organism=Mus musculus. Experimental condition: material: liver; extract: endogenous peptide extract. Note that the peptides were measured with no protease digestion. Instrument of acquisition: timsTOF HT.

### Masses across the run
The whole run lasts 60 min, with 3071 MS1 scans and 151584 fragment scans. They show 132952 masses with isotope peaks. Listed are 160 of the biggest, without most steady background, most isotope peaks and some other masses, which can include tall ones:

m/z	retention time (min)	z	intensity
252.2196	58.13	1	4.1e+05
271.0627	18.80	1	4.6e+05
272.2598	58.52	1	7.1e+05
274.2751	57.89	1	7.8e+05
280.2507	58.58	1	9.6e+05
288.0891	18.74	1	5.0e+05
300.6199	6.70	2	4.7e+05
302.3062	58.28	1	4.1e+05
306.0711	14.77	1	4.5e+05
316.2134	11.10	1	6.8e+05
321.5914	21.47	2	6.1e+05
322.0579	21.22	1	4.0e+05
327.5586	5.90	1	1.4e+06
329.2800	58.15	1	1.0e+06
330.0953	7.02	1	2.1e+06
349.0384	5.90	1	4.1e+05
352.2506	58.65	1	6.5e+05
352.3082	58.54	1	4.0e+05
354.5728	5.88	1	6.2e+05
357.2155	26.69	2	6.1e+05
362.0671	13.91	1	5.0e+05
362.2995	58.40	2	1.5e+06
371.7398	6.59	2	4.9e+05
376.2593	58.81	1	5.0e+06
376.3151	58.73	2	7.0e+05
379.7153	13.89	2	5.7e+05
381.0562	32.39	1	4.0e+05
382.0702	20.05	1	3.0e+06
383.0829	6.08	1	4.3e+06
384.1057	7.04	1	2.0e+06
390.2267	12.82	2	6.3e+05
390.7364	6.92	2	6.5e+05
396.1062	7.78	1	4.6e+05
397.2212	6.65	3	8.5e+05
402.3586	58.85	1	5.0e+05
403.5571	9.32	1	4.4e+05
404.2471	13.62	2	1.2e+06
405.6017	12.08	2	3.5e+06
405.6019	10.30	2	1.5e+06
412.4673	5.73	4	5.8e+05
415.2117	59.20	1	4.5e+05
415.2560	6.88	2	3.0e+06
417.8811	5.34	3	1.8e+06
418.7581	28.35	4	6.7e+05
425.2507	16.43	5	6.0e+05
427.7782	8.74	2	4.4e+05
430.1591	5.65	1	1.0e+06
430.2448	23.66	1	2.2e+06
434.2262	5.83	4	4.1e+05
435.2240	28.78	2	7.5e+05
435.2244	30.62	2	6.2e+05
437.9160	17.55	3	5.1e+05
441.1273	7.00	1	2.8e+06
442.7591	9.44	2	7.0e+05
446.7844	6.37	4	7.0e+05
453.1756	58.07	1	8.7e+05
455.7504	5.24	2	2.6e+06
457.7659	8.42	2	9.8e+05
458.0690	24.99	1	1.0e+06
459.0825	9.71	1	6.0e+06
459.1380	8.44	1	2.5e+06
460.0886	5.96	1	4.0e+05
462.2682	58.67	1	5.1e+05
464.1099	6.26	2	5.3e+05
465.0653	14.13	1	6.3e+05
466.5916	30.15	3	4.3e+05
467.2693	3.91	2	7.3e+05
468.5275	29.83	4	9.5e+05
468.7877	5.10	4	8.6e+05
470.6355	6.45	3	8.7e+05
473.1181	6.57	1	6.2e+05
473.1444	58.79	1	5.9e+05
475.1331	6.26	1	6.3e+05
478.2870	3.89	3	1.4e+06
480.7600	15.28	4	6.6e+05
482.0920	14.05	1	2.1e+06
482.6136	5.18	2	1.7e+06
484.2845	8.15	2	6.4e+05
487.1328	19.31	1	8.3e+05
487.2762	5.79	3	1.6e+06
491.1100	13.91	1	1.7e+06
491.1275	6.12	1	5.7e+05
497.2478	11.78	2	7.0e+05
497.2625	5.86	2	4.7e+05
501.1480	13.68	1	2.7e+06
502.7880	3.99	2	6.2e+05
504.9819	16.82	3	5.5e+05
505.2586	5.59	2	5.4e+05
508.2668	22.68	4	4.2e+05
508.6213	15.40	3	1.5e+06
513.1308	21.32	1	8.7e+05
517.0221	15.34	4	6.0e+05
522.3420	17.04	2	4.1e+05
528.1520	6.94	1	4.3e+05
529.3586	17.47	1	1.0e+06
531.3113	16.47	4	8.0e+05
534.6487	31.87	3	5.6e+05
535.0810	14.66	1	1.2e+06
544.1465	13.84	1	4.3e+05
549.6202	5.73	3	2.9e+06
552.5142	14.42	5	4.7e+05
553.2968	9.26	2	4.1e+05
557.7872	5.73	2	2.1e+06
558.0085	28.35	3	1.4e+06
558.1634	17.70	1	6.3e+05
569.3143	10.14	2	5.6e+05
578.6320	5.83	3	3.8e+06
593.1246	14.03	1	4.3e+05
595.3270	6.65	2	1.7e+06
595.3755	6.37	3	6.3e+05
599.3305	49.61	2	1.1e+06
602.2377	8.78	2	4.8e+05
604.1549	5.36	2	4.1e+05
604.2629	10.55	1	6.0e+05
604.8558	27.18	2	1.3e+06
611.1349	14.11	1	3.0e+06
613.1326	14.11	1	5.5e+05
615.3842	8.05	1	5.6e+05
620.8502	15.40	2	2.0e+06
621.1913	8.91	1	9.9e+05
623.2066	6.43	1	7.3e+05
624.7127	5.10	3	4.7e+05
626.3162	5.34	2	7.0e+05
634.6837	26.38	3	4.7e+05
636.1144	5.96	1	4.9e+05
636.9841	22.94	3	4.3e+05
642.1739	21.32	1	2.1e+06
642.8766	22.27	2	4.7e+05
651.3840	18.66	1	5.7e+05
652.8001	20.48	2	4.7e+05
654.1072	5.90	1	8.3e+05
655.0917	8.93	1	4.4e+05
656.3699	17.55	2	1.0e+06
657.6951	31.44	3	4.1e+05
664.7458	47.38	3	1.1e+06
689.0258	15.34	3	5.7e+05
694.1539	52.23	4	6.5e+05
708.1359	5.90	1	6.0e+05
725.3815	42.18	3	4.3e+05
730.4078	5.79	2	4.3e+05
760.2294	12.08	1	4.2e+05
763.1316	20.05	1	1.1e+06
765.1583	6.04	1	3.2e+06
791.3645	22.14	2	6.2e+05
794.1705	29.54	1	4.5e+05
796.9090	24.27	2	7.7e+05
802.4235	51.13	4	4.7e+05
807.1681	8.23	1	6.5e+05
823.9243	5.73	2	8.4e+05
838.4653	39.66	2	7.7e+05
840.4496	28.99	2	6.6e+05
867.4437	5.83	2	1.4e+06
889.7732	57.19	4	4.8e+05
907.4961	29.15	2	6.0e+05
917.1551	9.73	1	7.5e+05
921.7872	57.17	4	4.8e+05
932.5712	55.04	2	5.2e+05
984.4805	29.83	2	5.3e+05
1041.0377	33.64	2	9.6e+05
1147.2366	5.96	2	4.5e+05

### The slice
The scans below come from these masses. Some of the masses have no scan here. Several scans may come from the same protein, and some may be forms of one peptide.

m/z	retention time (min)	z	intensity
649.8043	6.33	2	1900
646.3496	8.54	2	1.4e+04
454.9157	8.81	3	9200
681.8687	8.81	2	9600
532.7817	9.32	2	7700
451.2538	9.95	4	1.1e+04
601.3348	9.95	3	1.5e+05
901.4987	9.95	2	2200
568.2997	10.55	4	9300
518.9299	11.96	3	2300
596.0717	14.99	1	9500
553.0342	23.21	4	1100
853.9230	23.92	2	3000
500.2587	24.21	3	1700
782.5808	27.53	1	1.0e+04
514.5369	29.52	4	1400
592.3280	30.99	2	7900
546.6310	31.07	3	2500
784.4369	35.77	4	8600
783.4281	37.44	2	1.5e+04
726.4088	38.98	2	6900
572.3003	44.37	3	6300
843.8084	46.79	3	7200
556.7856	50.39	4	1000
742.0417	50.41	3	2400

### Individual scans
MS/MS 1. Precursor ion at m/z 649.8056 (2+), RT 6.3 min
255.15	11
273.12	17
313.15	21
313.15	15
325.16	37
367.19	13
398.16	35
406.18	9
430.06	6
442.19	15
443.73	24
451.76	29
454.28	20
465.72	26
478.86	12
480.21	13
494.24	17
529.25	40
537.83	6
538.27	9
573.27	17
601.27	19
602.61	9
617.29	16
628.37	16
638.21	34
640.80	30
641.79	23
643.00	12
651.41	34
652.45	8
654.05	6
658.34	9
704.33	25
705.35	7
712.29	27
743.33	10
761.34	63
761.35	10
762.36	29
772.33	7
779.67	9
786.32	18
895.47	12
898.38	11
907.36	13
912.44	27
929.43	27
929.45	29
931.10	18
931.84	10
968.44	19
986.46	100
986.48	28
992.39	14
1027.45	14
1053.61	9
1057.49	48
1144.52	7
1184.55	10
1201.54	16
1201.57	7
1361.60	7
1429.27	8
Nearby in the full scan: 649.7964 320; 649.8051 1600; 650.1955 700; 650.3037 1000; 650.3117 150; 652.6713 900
Fragment matches:
- 617.29: y5
- 704.33: y6
- 761.34: y7
- 929.43: y9
- 986.46: y10
- 1057.49: y11
- 529.25: y11^2
- 1144.52: y12
- 1201.54: y13
- 601.27: y13^2
- 313.15: b4
- 538.27: b7
- 898.38: b11
- 1027.45: b12
- 255.15: y2-NH3
- 743.33: y7-H2O
- 968.44: y10-H2O
- 640.80: prec-H2O^2
- 273.12: GSAG internal
- 442.19: PAGSE internal
Rank 1: PGSAGPAGSESEPR
Chance of being right: 99%
Source protein: Enoyl-CoA hydratase domain-containing protein 3, mitochondrial (Echdc3, Q9D7J9)

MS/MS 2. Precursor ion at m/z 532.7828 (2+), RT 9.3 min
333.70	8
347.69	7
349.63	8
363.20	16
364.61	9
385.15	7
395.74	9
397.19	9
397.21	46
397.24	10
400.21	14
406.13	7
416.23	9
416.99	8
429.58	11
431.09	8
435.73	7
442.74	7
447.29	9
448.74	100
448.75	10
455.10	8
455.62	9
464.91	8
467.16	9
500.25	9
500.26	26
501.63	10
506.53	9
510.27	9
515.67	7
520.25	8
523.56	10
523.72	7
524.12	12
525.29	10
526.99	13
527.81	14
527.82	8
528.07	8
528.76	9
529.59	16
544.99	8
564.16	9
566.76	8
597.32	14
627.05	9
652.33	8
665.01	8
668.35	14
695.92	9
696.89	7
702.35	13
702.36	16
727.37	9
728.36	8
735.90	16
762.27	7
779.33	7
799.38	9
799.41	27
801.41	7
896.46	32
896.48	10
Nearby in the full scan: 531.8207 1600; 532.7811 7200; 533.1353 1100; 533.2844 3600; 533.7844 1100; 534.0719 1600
Fragment matches:
- 397.21: y4
- 702.36: y7
- 799.41: y8
- 400.21: y8^2
- 896.46: y9
- 448.74: y9^2
- 363.20: b4
- 668.35: b7
- 500.26: PPPAH internal
- 597.32: PPPAHP internal
Rank 1: PAPPPAHPPPS
Chance of being right: 90%
Source protein: Coiled-coil-helix-coiled-coil-helix domain containing 10 (Chchd10, Q7TNL9)

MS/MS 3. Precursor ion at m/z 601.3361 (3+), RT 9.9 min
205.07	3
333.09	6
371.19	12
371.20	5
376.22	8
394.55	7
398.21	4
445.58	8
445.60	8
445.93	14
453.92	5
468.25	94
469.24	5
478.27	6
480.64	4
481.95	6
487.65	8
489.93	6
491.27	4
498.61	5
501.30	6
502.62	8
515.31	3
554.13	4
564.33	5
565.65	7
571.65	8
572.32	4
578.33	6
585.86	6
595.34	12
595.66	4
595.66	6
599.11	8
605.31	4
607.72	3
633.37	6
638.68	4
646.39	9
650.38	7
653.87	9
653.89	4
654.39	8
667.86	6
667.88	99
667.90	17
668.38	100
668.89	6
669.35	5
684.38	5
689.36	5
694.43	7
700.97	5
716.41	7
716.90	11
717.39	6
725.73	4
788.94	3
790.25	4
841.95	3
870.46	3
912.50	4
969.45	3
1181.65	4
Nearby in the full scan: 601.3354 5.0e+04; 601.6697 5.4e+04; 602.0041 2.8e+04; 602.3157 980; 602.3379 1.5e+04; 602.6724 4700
Fragment matches:
- 371.19: y4
- 468.25: y5
- 605.31: y6
- 870.46: y9
- 515.31: b10^2
- 667.88: b13^2
- 716.41: b14^2
- 650.38: b6-NH3
- 595.34: prec-H2O^3
- 595.66: prec-NH3^3
- 668.38: b13^2+i
Rank 1: ARPVSRPAPPPAHPPPSA
Chance of being right: 90%
Source protein: Coiled-coil-helix-coiled-coil-helix domain containing 10 (Chchd10, Q7TNL9)

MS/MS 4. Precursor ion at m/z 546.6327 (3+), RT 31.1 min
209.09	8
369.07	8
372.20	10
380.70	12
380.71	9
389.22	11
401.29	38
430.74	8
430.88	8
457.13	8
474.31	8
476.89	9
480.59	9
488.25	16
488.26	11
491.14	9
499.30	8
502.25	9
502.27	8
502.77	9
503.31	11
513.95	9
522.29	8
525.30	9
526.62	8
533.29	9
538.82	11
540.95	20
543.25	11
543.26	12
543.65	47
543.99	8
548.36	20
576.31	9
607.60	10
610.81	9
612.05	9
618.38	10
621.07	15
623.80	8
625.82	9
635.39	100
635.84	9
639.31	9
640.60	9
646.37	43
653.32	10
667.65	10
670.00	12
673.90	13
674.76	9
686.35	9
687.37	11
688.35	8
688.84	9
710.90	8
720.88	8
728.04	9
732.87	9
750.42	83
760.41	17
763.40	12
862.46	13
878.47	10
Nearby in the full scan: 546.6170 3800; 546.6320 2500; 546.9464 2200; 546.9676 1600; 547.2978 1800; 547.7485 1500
Fragment matches:
- 401.29: y3
- 548.36: y4
- 635.39: y5
- 750.42: y6
- 878.47: y7
- 499.30: b5
- 646.37: b6
- 760.41: b7
- 380.71: b7^2
- 502.25: b9^2
- 430.74: y7-H2O^2
- 488.25: y8-NH3^2
- 372.20: b7-NH3^2
- 540.95: prec-NH3^3
Rank 1: LGRTAFNQDSFLLR
Chance of being right: 99%
Source protein: UDP-glucuronosyltransferase 1A1 (Ugt1a1, Q63886)

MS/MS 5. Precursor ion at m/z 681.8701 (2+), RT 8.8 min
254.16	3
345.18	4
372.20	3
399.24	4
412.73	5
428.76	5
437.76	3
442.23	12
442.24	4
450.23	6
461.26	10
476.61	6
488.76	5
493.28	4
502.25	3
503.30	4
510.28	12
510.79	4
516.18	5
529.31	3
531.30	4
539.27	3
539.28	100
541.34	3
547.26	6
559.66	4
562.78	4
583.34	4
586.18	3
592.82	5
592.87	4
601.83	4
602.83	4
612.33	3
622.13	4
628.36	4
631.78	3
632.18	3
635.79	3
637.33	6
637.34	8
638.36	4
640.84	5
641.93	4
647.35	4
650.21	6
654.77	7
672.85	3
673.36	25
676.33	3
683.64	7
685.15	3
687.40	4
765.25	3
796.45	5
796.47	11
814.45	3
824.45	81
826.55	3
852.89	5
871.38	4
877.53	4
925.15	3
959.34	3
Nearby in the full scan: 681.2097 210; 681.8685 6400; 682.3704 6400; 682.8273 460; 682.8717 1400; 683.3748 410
Fragment matches:
- 345.18: y4
- 442.23: y5
- 539.28: y6
- 254.16: b2
- 687.40: b7
- 824.45: b8
- 412.73: b8^2
- 461.26: b9^2
- 601.83: b12^2
- 637.34: b13^2
- 592.82: b12-H2O^2
- 673.36: prec-NH3^2
Rank 1: RPAPPPAHPPPSAA
Chance of being right: 98%
Source protein: Coiled-coil-helix-coiled-coil-helix domain containing 10 (Chchd10, Q7TNL9)

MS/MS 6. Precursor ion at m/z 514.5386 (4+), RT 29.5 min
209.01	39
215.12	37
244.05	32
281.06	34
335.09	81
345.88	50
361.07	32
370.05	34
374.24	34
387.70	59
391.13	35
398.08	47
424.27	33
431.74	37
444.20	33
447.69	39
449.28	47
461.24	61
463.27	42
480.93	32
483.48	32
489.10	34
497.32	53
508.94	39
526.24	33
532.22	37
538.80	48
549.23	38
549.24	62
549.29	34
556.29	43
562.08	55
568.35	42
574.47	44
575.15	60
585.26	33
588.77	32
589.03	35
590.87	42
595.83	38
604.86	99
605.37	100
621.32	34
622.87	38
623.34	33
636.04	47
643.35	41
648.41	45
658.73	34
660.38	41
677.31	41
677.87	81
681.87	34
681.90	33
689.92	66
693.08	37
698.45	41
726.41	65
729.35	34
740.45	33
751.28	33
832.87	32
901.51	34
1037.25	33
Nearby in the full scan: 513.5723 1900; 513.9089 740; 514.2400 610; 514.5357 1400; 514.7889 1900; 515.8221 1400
Fragment matches:
- 549.24: y4
- 677.31: y5
- 497.32: b5
- 568.35: b6
- 604.86: b12^2
- 689.92: b14^2
- 636.04: b18^3
- 532.22: y4-NH3
- 643.35: y11-NH3^2
Rank 1: GLRLGANALRVSLGQQRDM
Chance of being right: 90%
Source protein: Methenyltetrahydrofolate synthase domain-containing protein (Mthfsd, Q3URQ7)

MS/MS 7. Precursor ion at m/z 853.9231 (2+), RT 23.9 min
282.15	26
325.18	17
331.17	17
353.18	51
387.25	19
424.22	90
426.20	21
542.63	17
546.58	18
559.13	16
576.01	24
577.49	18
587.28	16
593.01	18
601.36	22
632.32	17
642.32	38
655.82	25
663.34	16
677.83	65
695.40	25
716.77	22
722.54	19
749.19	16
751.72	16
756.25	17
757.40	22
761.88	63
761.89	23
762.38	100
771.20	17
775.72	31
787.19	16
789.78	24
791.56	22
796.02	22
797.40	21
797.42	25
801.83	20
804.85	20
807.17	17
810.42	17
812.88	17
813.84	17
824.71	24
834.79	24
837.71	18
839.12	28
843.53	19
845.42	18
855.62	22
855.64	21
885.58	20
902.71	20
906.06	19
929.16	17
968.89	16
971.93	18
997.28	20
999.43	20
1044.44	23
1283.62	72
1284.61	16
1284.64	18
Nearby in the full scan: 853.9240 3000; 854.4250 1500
Fragment matches:
- 757.40: y7
- 1283.62: y13
- 642.32: y13^2
- 677.83: y14^2
- 761.88: y16^2
- 797.40: y17^2
- 282.15: b3
- 353.18: b4
- 424.22: b5
- 663.34: b8
- 845.42: prec-NH3^2
- 426.20: PAAGE internal
- 762.38: y16^2+i
Rank 1: (ac)-AAPAAPAAGETGPDARLE
Chance of being right: 90%
Source protein: 1,4-alpha-glucan-branching enzyme (Gbe1, Q9D6Y9)

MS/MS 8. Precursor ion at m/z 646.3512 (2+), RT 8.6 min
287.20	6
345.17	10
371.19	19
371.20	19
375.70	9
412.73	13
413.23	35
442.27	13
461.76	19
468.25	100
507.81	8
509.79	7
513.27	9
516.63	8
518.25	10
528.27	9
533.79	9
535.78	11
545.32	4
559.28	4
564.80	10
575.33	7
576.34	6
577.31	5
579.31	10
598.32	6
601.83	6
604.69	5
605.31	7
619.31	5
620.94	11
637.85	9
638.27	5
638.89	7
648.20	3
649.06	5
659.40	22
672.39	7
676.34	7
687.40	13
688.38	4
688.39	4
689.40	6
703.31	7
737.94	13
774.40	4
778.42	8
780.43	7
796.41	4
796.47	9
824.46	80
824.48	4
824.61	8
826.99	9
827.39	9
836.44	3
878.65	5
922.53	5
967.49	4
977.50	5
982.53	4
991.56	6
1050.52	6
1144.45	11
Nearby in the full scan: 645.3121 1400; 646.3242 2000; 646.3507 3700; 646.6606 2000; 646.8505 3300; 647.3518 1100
Compared with scan 5, the neutral mass is about 71.04 Da lighter. Shared peaks include that scan's b7, b8, b8^2 and b12^2. Shifted by that mass: that scan's y5 to 371.19 (y4 here), y6 to 468.25 (y5 here).
Fragment matches:
- 371.19: y4
- 468.25: y5
- 605.31: y6
- 676.34: y7
- 967.49: y10
- 687.40: b7
- 824.46: b8
- 412.73: b8^2
- 509.79: b10^2
- 601.83: b12^2
- 659.40: a7
- 637.85: prec-NH3^2
Rank 1: RPAPPPAHPPPSA
Chance of being right: 99%
Source protein: Coiled-coil-helix-coiled-coil-helix domain containing 10 (Chchd10, Q7TNL9)

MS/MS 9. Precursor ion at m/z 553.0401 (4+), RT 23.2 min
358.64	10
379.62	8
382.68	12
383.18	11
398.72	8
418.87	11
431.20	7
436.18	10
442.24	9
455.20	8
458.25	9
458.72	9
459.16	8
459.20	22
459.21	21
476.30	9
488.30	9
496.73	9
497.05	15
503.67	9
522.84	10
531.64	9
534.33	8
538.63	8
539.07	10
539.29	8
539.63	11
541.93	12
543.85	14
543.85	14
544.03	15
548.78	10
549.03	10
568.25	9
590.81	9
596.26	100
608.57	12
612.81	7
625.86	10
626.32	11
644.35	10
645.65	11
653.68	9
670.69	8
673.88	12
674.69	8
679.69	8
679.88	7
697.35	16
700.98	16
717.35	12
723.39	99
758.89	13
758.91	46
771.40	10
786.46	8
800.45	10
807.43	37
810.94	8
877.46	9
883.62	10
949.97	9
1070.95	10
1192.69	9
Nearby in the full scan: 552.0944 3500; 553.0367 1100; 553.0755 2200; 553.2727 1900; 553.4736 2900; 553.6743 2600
Fragment matches:
- 644.35: y11^2
- 679.88: y12^2
- 723.39: y13^2
- 758.91: y14^2
- 807.43: y15^2
- 538.63: y15^3
- 459.20: b3
- 596.26: b4
- 382.68: b6^2
- 431.20: a3
- 548.78: prec-NH3^4
- 549.03: prec-NH3^4+i
Rank 1: (ac)-MERHPASASSRQELGRLLE
Chance of being right: 90%
Source protein: Nucleolar complex protein 4 homolog (Noc4l, Q8BHY2)

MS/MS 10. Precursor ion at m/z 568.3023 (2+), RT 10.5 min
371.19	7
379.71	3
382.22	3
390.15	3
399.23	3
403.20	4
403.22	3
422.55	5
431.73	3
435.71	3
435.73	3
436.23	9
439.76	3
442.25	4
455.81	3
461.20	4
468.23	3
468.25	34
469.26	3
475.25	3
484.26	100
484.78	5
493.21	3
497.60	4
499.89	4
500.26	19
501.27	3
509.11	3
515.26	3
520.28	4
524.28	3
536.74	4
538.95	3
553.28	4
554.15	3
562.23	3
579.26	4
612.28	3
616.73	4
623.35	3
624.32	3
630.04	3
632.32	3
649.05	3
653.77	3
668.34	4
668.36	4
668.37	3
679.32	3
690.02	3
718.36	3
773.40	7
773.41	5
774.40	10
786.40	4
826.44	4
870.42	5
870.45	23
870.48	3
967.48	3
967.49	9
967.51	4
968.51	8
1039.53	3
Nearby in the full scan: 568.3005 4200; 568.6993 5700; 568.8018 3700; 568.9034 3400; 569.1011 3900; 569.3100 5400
Against scan 2, the neutral mass is about 71.04 Da heavier. Shared peaks include scan 2's b7. Moved by the same mass, divided by the ion's charge: that scan's y4 to 468.25 (y5 here), y7 to 773.40 (y8 here), y8 to 870.45 (y9 here), y8^2 to 435.73 (y9^2 here), y9^2 to 484.26 (y10^2 here).
Fragment matches:
- 371.19: y4
- 468.25: y5
- 773.40: y8
- 870.45: y9
- 435.73: y9^2
- 484.26: y10^2
- 668.36: b7
- 431.73: b9^2
- 475.25: y10-H2O^2
- 500.26: PPPAH internal
Rank 1: PAPPPAHPPPSA
Chance of being right: 95%
Source protein: Coiled-coil-helix-coiled-coil-helix domain containing 10 (Chchd10, Q7TNL9)

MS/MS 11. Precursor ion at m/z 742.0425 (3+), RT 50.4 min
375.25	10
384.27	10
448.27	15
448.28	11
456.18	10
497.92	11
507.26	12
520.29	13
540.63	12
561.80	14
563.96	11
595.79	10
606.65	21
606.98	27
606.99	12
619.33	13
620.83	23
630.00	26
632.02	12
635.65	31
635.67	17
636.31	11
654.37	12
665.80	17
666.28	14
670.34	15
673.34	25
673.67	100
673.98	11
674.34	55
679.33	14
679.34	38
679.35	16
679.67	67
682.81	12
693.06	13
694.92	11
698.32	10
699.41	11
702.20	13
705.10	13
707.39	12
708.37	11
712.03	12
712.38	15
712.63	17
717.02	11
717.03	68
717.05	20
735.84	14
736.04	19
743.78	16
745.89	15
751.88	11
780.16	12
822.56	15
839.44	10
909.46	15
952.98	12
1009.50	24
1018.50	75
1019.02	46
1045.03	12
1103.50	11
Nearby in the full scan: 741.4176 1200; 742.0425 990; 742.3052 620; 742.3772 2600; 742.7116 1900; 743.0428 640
Fragment matches:
- 520.29: y5
- 665.80: y12^2
- 619.33: b11^2
- 909.46: b16^2
- 952.98: b17^2
- 1018.50: b18^2
- 1009.50: b18-H2O^2
- 736.04: prec-H2O^3
Rank 1: HAGRLLVFPMDGSHWLSMLG
Chance of being right: 90%
Source protein: UDP-glucuronosyltransferase 1A1 (Ugt1a1, Q63886)

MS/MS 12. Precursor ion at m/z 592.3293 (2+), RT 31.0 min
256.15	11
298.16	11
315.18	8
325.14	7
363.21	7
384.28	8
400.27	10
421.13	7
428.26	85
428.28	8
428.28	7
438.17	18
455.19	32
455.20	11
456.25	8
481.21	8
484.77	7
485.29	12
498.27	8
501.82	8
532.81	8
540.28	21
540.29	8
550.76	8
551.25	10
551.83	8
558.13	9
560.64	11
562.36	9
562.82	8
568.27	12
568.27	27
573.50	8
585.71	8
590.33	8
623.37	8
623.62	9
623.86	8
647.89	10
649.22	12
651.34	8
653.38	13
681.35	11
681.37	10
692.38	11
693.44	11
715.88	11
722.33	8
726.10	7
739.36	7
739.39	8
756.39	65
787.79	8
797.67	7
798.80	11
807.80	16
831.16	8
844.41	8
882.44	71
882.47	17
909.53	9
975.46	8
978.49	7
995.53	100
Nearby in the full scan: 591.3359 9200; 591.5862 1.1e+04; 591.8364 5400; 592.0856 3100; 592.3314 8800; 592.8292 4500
Fragment matches:
- 756.39: y7
- 315.18: b2
- 428.26: b3
- 653.38: b5
- 882.44: b7
- 995.53: b8
- 498.27: b8^2
- 739.36: y7-NH3
- 298.16: b2-NH3
- 400.27: a3
- 455.19: PQND internal
- 456.25: NDLL internal
- 568.27: PQNDL internal
- 681.35: PQNDLL internal
Rank 1: KWLPQNDLLG
Chance of being right: 50%
Also possible: KWIPQNDLLG 50%
Source protein: UDP-glucuronosyltransferase 1A1 (Ugt1a1, Q63886) (or a close relative)

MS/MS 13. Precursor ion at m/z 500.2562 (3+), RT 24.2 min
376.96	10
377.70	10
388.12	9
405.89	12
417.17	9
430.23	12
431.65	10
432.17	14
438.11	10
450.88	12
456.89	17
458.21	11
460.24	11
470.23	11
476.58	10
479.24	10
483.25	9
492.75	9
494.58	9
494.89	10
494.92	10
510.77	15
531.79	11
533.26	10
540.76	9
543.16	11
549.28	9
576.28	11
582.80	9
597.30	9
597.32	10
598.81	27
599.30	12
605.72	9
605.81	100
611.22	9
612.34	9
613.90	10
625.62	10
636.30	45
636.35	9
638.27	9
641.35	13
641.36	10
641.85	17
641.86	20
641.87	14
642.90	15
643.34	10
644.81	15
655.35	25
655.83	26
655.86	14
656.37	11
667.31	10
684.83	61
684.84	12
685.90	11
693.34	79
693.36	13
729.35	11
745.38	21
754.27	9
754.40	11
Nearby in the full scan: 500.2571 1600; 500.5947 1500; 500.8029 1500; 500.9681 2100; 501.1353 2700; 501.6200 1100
Fragment matches:
- 745.38: y6
- 644.81: y10^2
- 693.34: y11^2
- 377.70: b6^2
- 605.81: b9^2
- 655.35: b10^2
- 636.30: y10-NH3^2
- 684.83: y11-NH3^2
- 597.30: b9-NH3^2
- 494.58: prec-NH3^3
- 494.92: prec-NH3^3+i
Rank 1: LPKNWDWRNVNG
Chance of being right: 90%
Source protein: Cathepsin Z (Ctsz, Q9WUU7)

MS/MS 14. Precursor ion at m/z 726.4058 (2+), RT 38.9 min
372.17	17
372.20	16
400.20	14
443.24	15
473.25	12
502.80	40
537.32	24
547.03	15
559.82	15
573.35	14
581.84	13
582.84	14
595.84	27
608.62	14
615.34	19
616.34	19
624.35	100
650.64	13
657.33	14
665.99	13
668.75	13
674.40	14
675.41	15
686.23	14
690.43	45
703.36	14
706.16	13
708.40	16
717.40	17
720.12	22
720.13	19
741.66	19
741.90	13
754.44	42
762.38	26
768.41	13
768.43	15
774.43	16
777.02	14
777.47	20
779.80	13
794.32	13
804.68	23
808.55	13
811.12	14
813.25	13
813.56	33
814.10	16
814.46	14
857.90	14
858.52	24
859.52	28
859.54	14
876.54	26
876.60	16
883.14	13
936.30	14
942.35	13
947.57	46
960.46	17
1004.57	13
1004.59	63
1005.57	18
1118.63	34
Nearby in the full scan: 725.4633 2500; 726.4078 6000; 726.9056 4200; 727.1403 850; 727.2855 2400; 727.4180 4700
Fragment matches:
- 762.38: y8
- 690.43: b6
- 777.47: b7
- 876.54: b8
- 947.57: b9
- 1004.59: b10
- 502.80: b10^2
- 595.84: b11^2
- 624.35: b12^2
- 657.33: y7-H2O
- 858.52: b8-H2O
- 859.52: b8-NH3
- 615.34: b12-H2O^2
- 717.40: prec-H2O^2
- 372.17: AGWG internal
Rank 1: VINHIISVAGWGVS
Chance of being right: 99%
Source protein: Cathepsin Z (Ctsz, Q9WUU7)

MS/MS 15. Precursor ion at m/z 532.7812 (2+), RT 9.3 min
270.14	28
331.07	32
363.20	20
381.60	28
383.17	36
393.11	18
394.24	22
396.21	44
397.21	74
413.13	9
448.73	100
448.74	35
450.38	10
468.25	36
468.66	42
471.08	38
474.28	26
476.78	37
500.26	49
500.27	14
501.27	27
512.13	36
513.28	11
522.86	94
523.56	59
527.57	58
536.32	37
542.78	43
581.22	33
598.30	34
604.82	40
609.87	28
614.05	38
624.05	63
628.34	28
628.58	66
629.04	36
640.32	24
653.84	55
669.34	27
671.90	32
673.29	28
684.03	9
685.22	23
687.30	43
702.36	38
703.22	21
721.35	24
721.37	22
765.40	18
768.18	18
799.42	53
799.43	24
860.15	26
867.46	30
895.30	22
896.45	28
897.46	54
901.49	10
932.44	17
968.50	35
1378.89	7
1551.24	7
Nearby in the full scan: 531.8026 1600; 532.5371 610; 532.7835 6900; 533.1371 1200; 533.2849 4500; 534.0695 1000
The same precursor as scan 2 and at about the same time. Shared peaks include that scan's b4, y4, y7, y8, y9 and y9^2.
Fragment matches:
- 397.21: y4
- 702.36: y7
- 799.42: y8
- 896.45: y9
- 448.73: y9^2
- 363.20: b4
- 765.40: b8
- 513.28: b6-H2O
Rank 1: PAPPPAHPPPS
Chance of being right: 99%
Source protein: Coiled-coil-helix-coiled-coil-helix domain containing 10 (Chchd10, Q7TNL9)

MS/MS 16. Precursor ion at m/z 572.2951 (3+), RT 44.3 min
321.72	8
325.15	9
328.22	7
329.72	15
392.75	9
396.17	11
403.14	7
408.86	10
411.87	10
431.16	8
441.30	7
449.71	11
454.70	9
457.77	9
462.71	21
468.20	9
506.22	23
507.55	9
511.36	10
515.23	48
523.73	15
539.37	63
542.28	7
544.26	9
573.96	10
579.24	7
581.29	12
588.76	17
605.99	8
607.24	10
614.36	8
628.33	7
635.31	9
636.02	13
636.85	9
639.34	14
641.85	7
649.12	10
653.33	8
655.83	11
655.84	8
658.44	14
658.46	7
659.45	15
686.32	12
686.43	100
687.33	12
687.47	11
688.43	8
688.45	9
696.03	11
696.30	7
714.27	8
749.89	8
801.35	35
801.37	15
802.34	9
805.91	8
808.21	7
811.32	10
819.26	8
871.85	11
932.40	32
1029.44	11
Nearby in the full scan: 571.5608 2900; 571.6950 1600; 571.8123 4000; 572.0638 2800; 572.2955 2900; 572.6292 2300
Fragment matches:
- 542.28: y4
- 686.32: y6
- 801.35: y7
- 932.40: y8
- 1029.44: y9
- 515.23: y9^2
- 588.76: y10^2
- 539.37: b5
- 686.43: b6
- 457.77: b8^2
- 655.83: b12^2
- 506.22: y9-H2O^2
- 658.44: a6
- 468.20: GSHW internal
Rank 1: GRLLVFPMDGSHWLS
Chance of being right: 99%
Source protein: UDP-glucuronosyltransferase 1A1 (Ugt1a1, Q63886)

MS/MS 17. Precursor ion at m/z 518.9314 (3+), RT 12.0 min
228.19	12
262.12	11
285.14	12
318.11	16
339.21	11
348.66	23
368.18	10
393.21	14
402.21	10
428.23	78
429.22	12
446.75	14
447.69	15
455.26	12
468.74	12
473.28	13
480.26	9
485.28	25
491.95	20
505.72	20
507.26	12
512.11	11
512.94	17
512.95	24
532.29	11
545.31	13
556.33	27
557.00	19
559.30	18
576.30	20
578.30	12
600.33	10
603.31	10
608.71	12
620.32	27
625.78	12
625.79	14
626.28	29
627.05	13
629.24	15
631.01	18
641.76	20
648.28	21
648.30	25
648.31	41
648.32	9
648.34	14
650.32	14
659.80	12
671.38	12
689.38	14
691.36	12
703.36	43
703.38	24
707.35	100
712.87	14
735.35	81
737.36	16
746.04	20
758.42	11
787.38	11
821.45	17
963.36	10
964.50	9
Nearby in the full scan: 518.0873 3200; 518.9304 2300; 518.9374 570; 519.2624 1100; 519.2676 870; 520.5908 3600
Fragment matches:
- 620.32: y5
- 707.35: y6
- 964.50: y9
- 650.32: y12^2
- 428.23: b4
- 648.31: b6
- 735.35: b7
- 368.18: b7^2
- 703.36: b13^2
- 402.21: y7-NH3^2
Rank 1: RVGDYGSLSGREKM
Chance of being right: 99%
Source protein: Cathepsin Z (Ctsz, Q9WUU7)

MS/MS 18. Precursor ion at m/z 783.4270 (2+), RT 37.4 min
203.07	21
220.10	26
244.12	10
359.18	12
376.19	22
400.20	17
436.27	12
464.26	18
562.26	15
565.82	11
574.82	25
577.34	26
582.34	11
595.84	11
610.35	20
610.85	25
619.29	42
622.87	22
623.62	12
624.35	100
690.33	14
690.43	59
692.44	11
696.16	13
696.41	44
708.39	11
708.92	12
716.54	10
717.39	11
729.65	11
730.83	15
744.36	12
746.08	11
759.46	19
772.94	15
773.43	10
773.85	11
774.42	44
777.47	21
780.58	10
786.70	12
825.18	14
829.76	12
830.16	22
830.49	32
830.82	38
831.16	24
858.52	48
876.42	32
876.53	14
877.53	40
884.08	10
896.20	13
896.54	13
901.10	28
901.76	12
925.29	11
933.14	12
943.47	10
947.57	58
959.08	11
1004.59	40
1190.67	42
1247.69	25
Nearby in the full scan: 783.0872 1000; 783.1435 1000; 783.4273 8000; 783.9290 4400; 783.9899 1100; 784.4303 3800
Compared with scan 14, the neutral mass is about 114.04 Da heavier. Recurring here: that scan's b6, b7, b8, b9, b10, b11^2 and b12^2. Shifted by that mass: scan 14's y8 to 876.42 (y9 here).
Fragment matches:
- 376.19: y4
- 562.26: y5
- 619.29: y6
- 690.33: y7
- 876.42: y9
- 464.26: b4
- 577.34: b5
- 690.43: b6
- 777.47: b7
- 876.53: b8
- 947.57: b9
- 1004.59: b10
- 1190.67: b11
- 595.84: b11^2
- 1247.69: b12
- 624.35: b12^2
- 717.39: b14^2
- 203.07: y2-NH3
- 759.46: b7-H2O
- 858.52: b8-H2O
- 708.39: b14-H2O^2
- 436.27: a4
- 774.42: prec-H2O^2
- 400.20: GWGV internal
Rank 1: VINHIISVAGWGVSN
Chance of being right: 99%
Source protein: Cathepsin Z (Ctsz, Q9WUU7)

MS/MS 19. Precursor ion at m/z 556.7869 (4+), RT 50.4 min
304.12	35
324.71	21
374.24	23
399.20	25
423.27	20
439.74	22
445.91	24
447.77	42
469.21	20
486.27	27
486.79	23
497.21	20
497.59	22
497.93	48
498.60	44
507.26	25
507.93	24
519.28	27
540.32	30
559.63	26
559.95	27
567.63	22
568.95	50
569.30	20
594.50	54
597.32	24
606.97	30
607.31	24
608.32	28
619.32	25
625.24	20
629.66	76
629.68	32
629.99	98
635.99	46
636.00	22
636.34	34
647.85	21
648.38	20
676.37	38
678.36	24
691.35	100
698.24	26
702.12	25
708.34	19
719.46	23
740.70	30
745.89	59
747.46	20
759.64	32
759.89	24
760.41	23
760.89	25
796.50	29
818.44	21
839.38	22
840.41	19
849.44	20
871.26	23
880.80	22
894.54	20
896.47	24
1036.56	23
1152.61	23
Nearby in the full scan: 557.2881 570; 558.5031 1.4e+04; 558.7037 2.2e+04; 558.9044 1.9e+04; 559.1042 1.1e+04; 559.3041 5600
Fragment matches:
- 648.38: b6
- 324.71: b6^2
- 747.46: b7
- 374.24: b7^2
- 894.54: b8
- 447.77: b8^2
- 619.32: b11^2
- 647.85: b12^2
- 691.35: b13^2
- 759.89: b14^2
- 568.95: b15^3
Rank 1: HAGRLLVFPMDGSHWLSMLG
Chance of being right: 90%
Source protein: UDP-glucuronosyltransferase 1A1 (Ugt1a1, Q63886)

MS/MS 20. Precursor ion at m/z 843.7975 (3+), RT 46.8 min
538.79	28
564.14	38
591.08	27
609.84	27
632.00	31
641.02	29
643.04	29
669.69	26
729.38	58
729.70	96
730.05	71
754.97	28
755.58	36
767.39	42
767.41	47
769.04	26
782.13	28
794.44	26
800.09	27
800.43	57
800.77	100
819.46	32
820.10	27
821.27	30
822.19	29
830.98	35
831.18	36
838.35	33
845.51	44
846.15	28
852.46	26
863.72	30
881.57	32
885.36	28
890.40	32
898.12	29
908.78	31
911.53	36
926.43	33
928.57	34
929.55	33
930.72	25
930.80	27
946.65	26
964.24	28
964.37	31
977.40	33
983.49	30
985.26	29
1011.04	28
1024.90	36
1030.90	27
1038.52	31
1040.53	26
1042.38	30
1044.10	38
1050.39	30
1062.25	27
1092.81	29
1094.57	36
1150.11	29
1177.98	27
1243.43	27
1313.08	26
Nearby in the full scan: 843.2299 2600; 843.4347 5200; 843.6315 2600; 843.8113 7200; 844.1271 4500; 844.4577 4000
Fragment matches: no assignments
Rank 1: no peptide assigned

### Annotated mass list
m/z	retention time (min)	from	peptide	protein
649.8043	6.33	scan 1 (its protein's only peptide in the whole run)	PGSAGPAGSESEPR	Echdc3 (rests on one peptide)
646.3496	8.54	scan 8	RPAPPPAHPPPSA	Chchd10
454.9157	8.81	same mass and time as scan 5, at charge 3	RPAPPPAHPPPSAA	Chchd10
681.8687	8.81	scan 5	RPAPPPAHPPPSAA	Chchd10
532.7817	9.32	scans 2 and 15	PAPPPAHPPPS	Chchd10
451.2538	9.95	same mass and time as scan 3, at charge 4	ARPVSRPAPPPAHPPPSA	Chchd10
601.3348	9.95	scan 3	ARPVSRPAPPPAHPPPSA	Chchd10
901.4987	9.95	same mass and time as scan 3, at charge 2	ARPVSRPAPPPAHPPPSA	Chchd10
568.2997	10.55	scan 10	PAPPPAHPPPSA	Chchd10
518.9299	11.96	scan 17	RVGDYGSLSGREKM	Ctsz
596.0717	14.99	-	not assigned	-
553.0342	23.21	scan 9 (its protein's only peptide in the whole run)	(ac)-MERHPASASSRQELGRLLE	Noc4l (rests on one peptide)
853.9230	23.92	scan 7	(ac)-AAPAAPAAGETGPDARLE	Gbe1
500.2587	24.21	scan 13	LPKNWDWRNVNG	Ctsz
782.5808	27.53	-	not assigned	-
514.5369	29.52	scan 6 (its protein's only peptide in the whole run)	GLRLGANALRVSLGQQRDM	Mthfsd (rests on one peptide)
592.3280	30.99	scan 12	KWLPQNDLLG (I or L uncertain)	Ugt1a1 (or a close relative)
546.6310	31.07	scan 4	LGRTAFNQDSFLLR	Ugt1a1
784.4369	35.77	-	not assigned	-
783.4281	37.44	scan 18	VINHIISVAGWGVSN	Ctsz
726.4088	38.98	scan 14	VINHIISVAGWGVS	Ctsz
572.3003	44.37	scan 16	GRLLVFPMDGSHWLS	Ugt1a1
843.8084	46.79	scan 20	not assigned	-
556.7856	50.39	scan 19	HAGRLLVFPMDGSHWLSMLG	Ugt1a1
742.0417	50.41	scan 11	HAGRLLVFPMDGSHWLSMLG	Ugt1a1

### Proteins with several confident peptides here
- Scans 2, 3, 5, 8, 10 and 15: 5 peptides of Coiled-coil-helix-coiled-coil-helix domain containing 10 (Chchd10, Q7TNL9). These scans cover residues 10-28 of its 138 residues.
- Scans 4, 11, 12, 16 and 19: 4 peptides of UDP-glucuronosyltransferase 1A1 (Ugt1a1, Q63886). These scans cover residues 28-47, 97-110 and 355-364 of its 535 residues. 1 of the peptides could also come from a close relative.
- Scans 13, 14, 17 and 18: 4 peptides of Cathepsin Z (Ctsz, Q9WUU7). These scans cover residues 64-75, 191-204 and 240-254 of its 306 residues.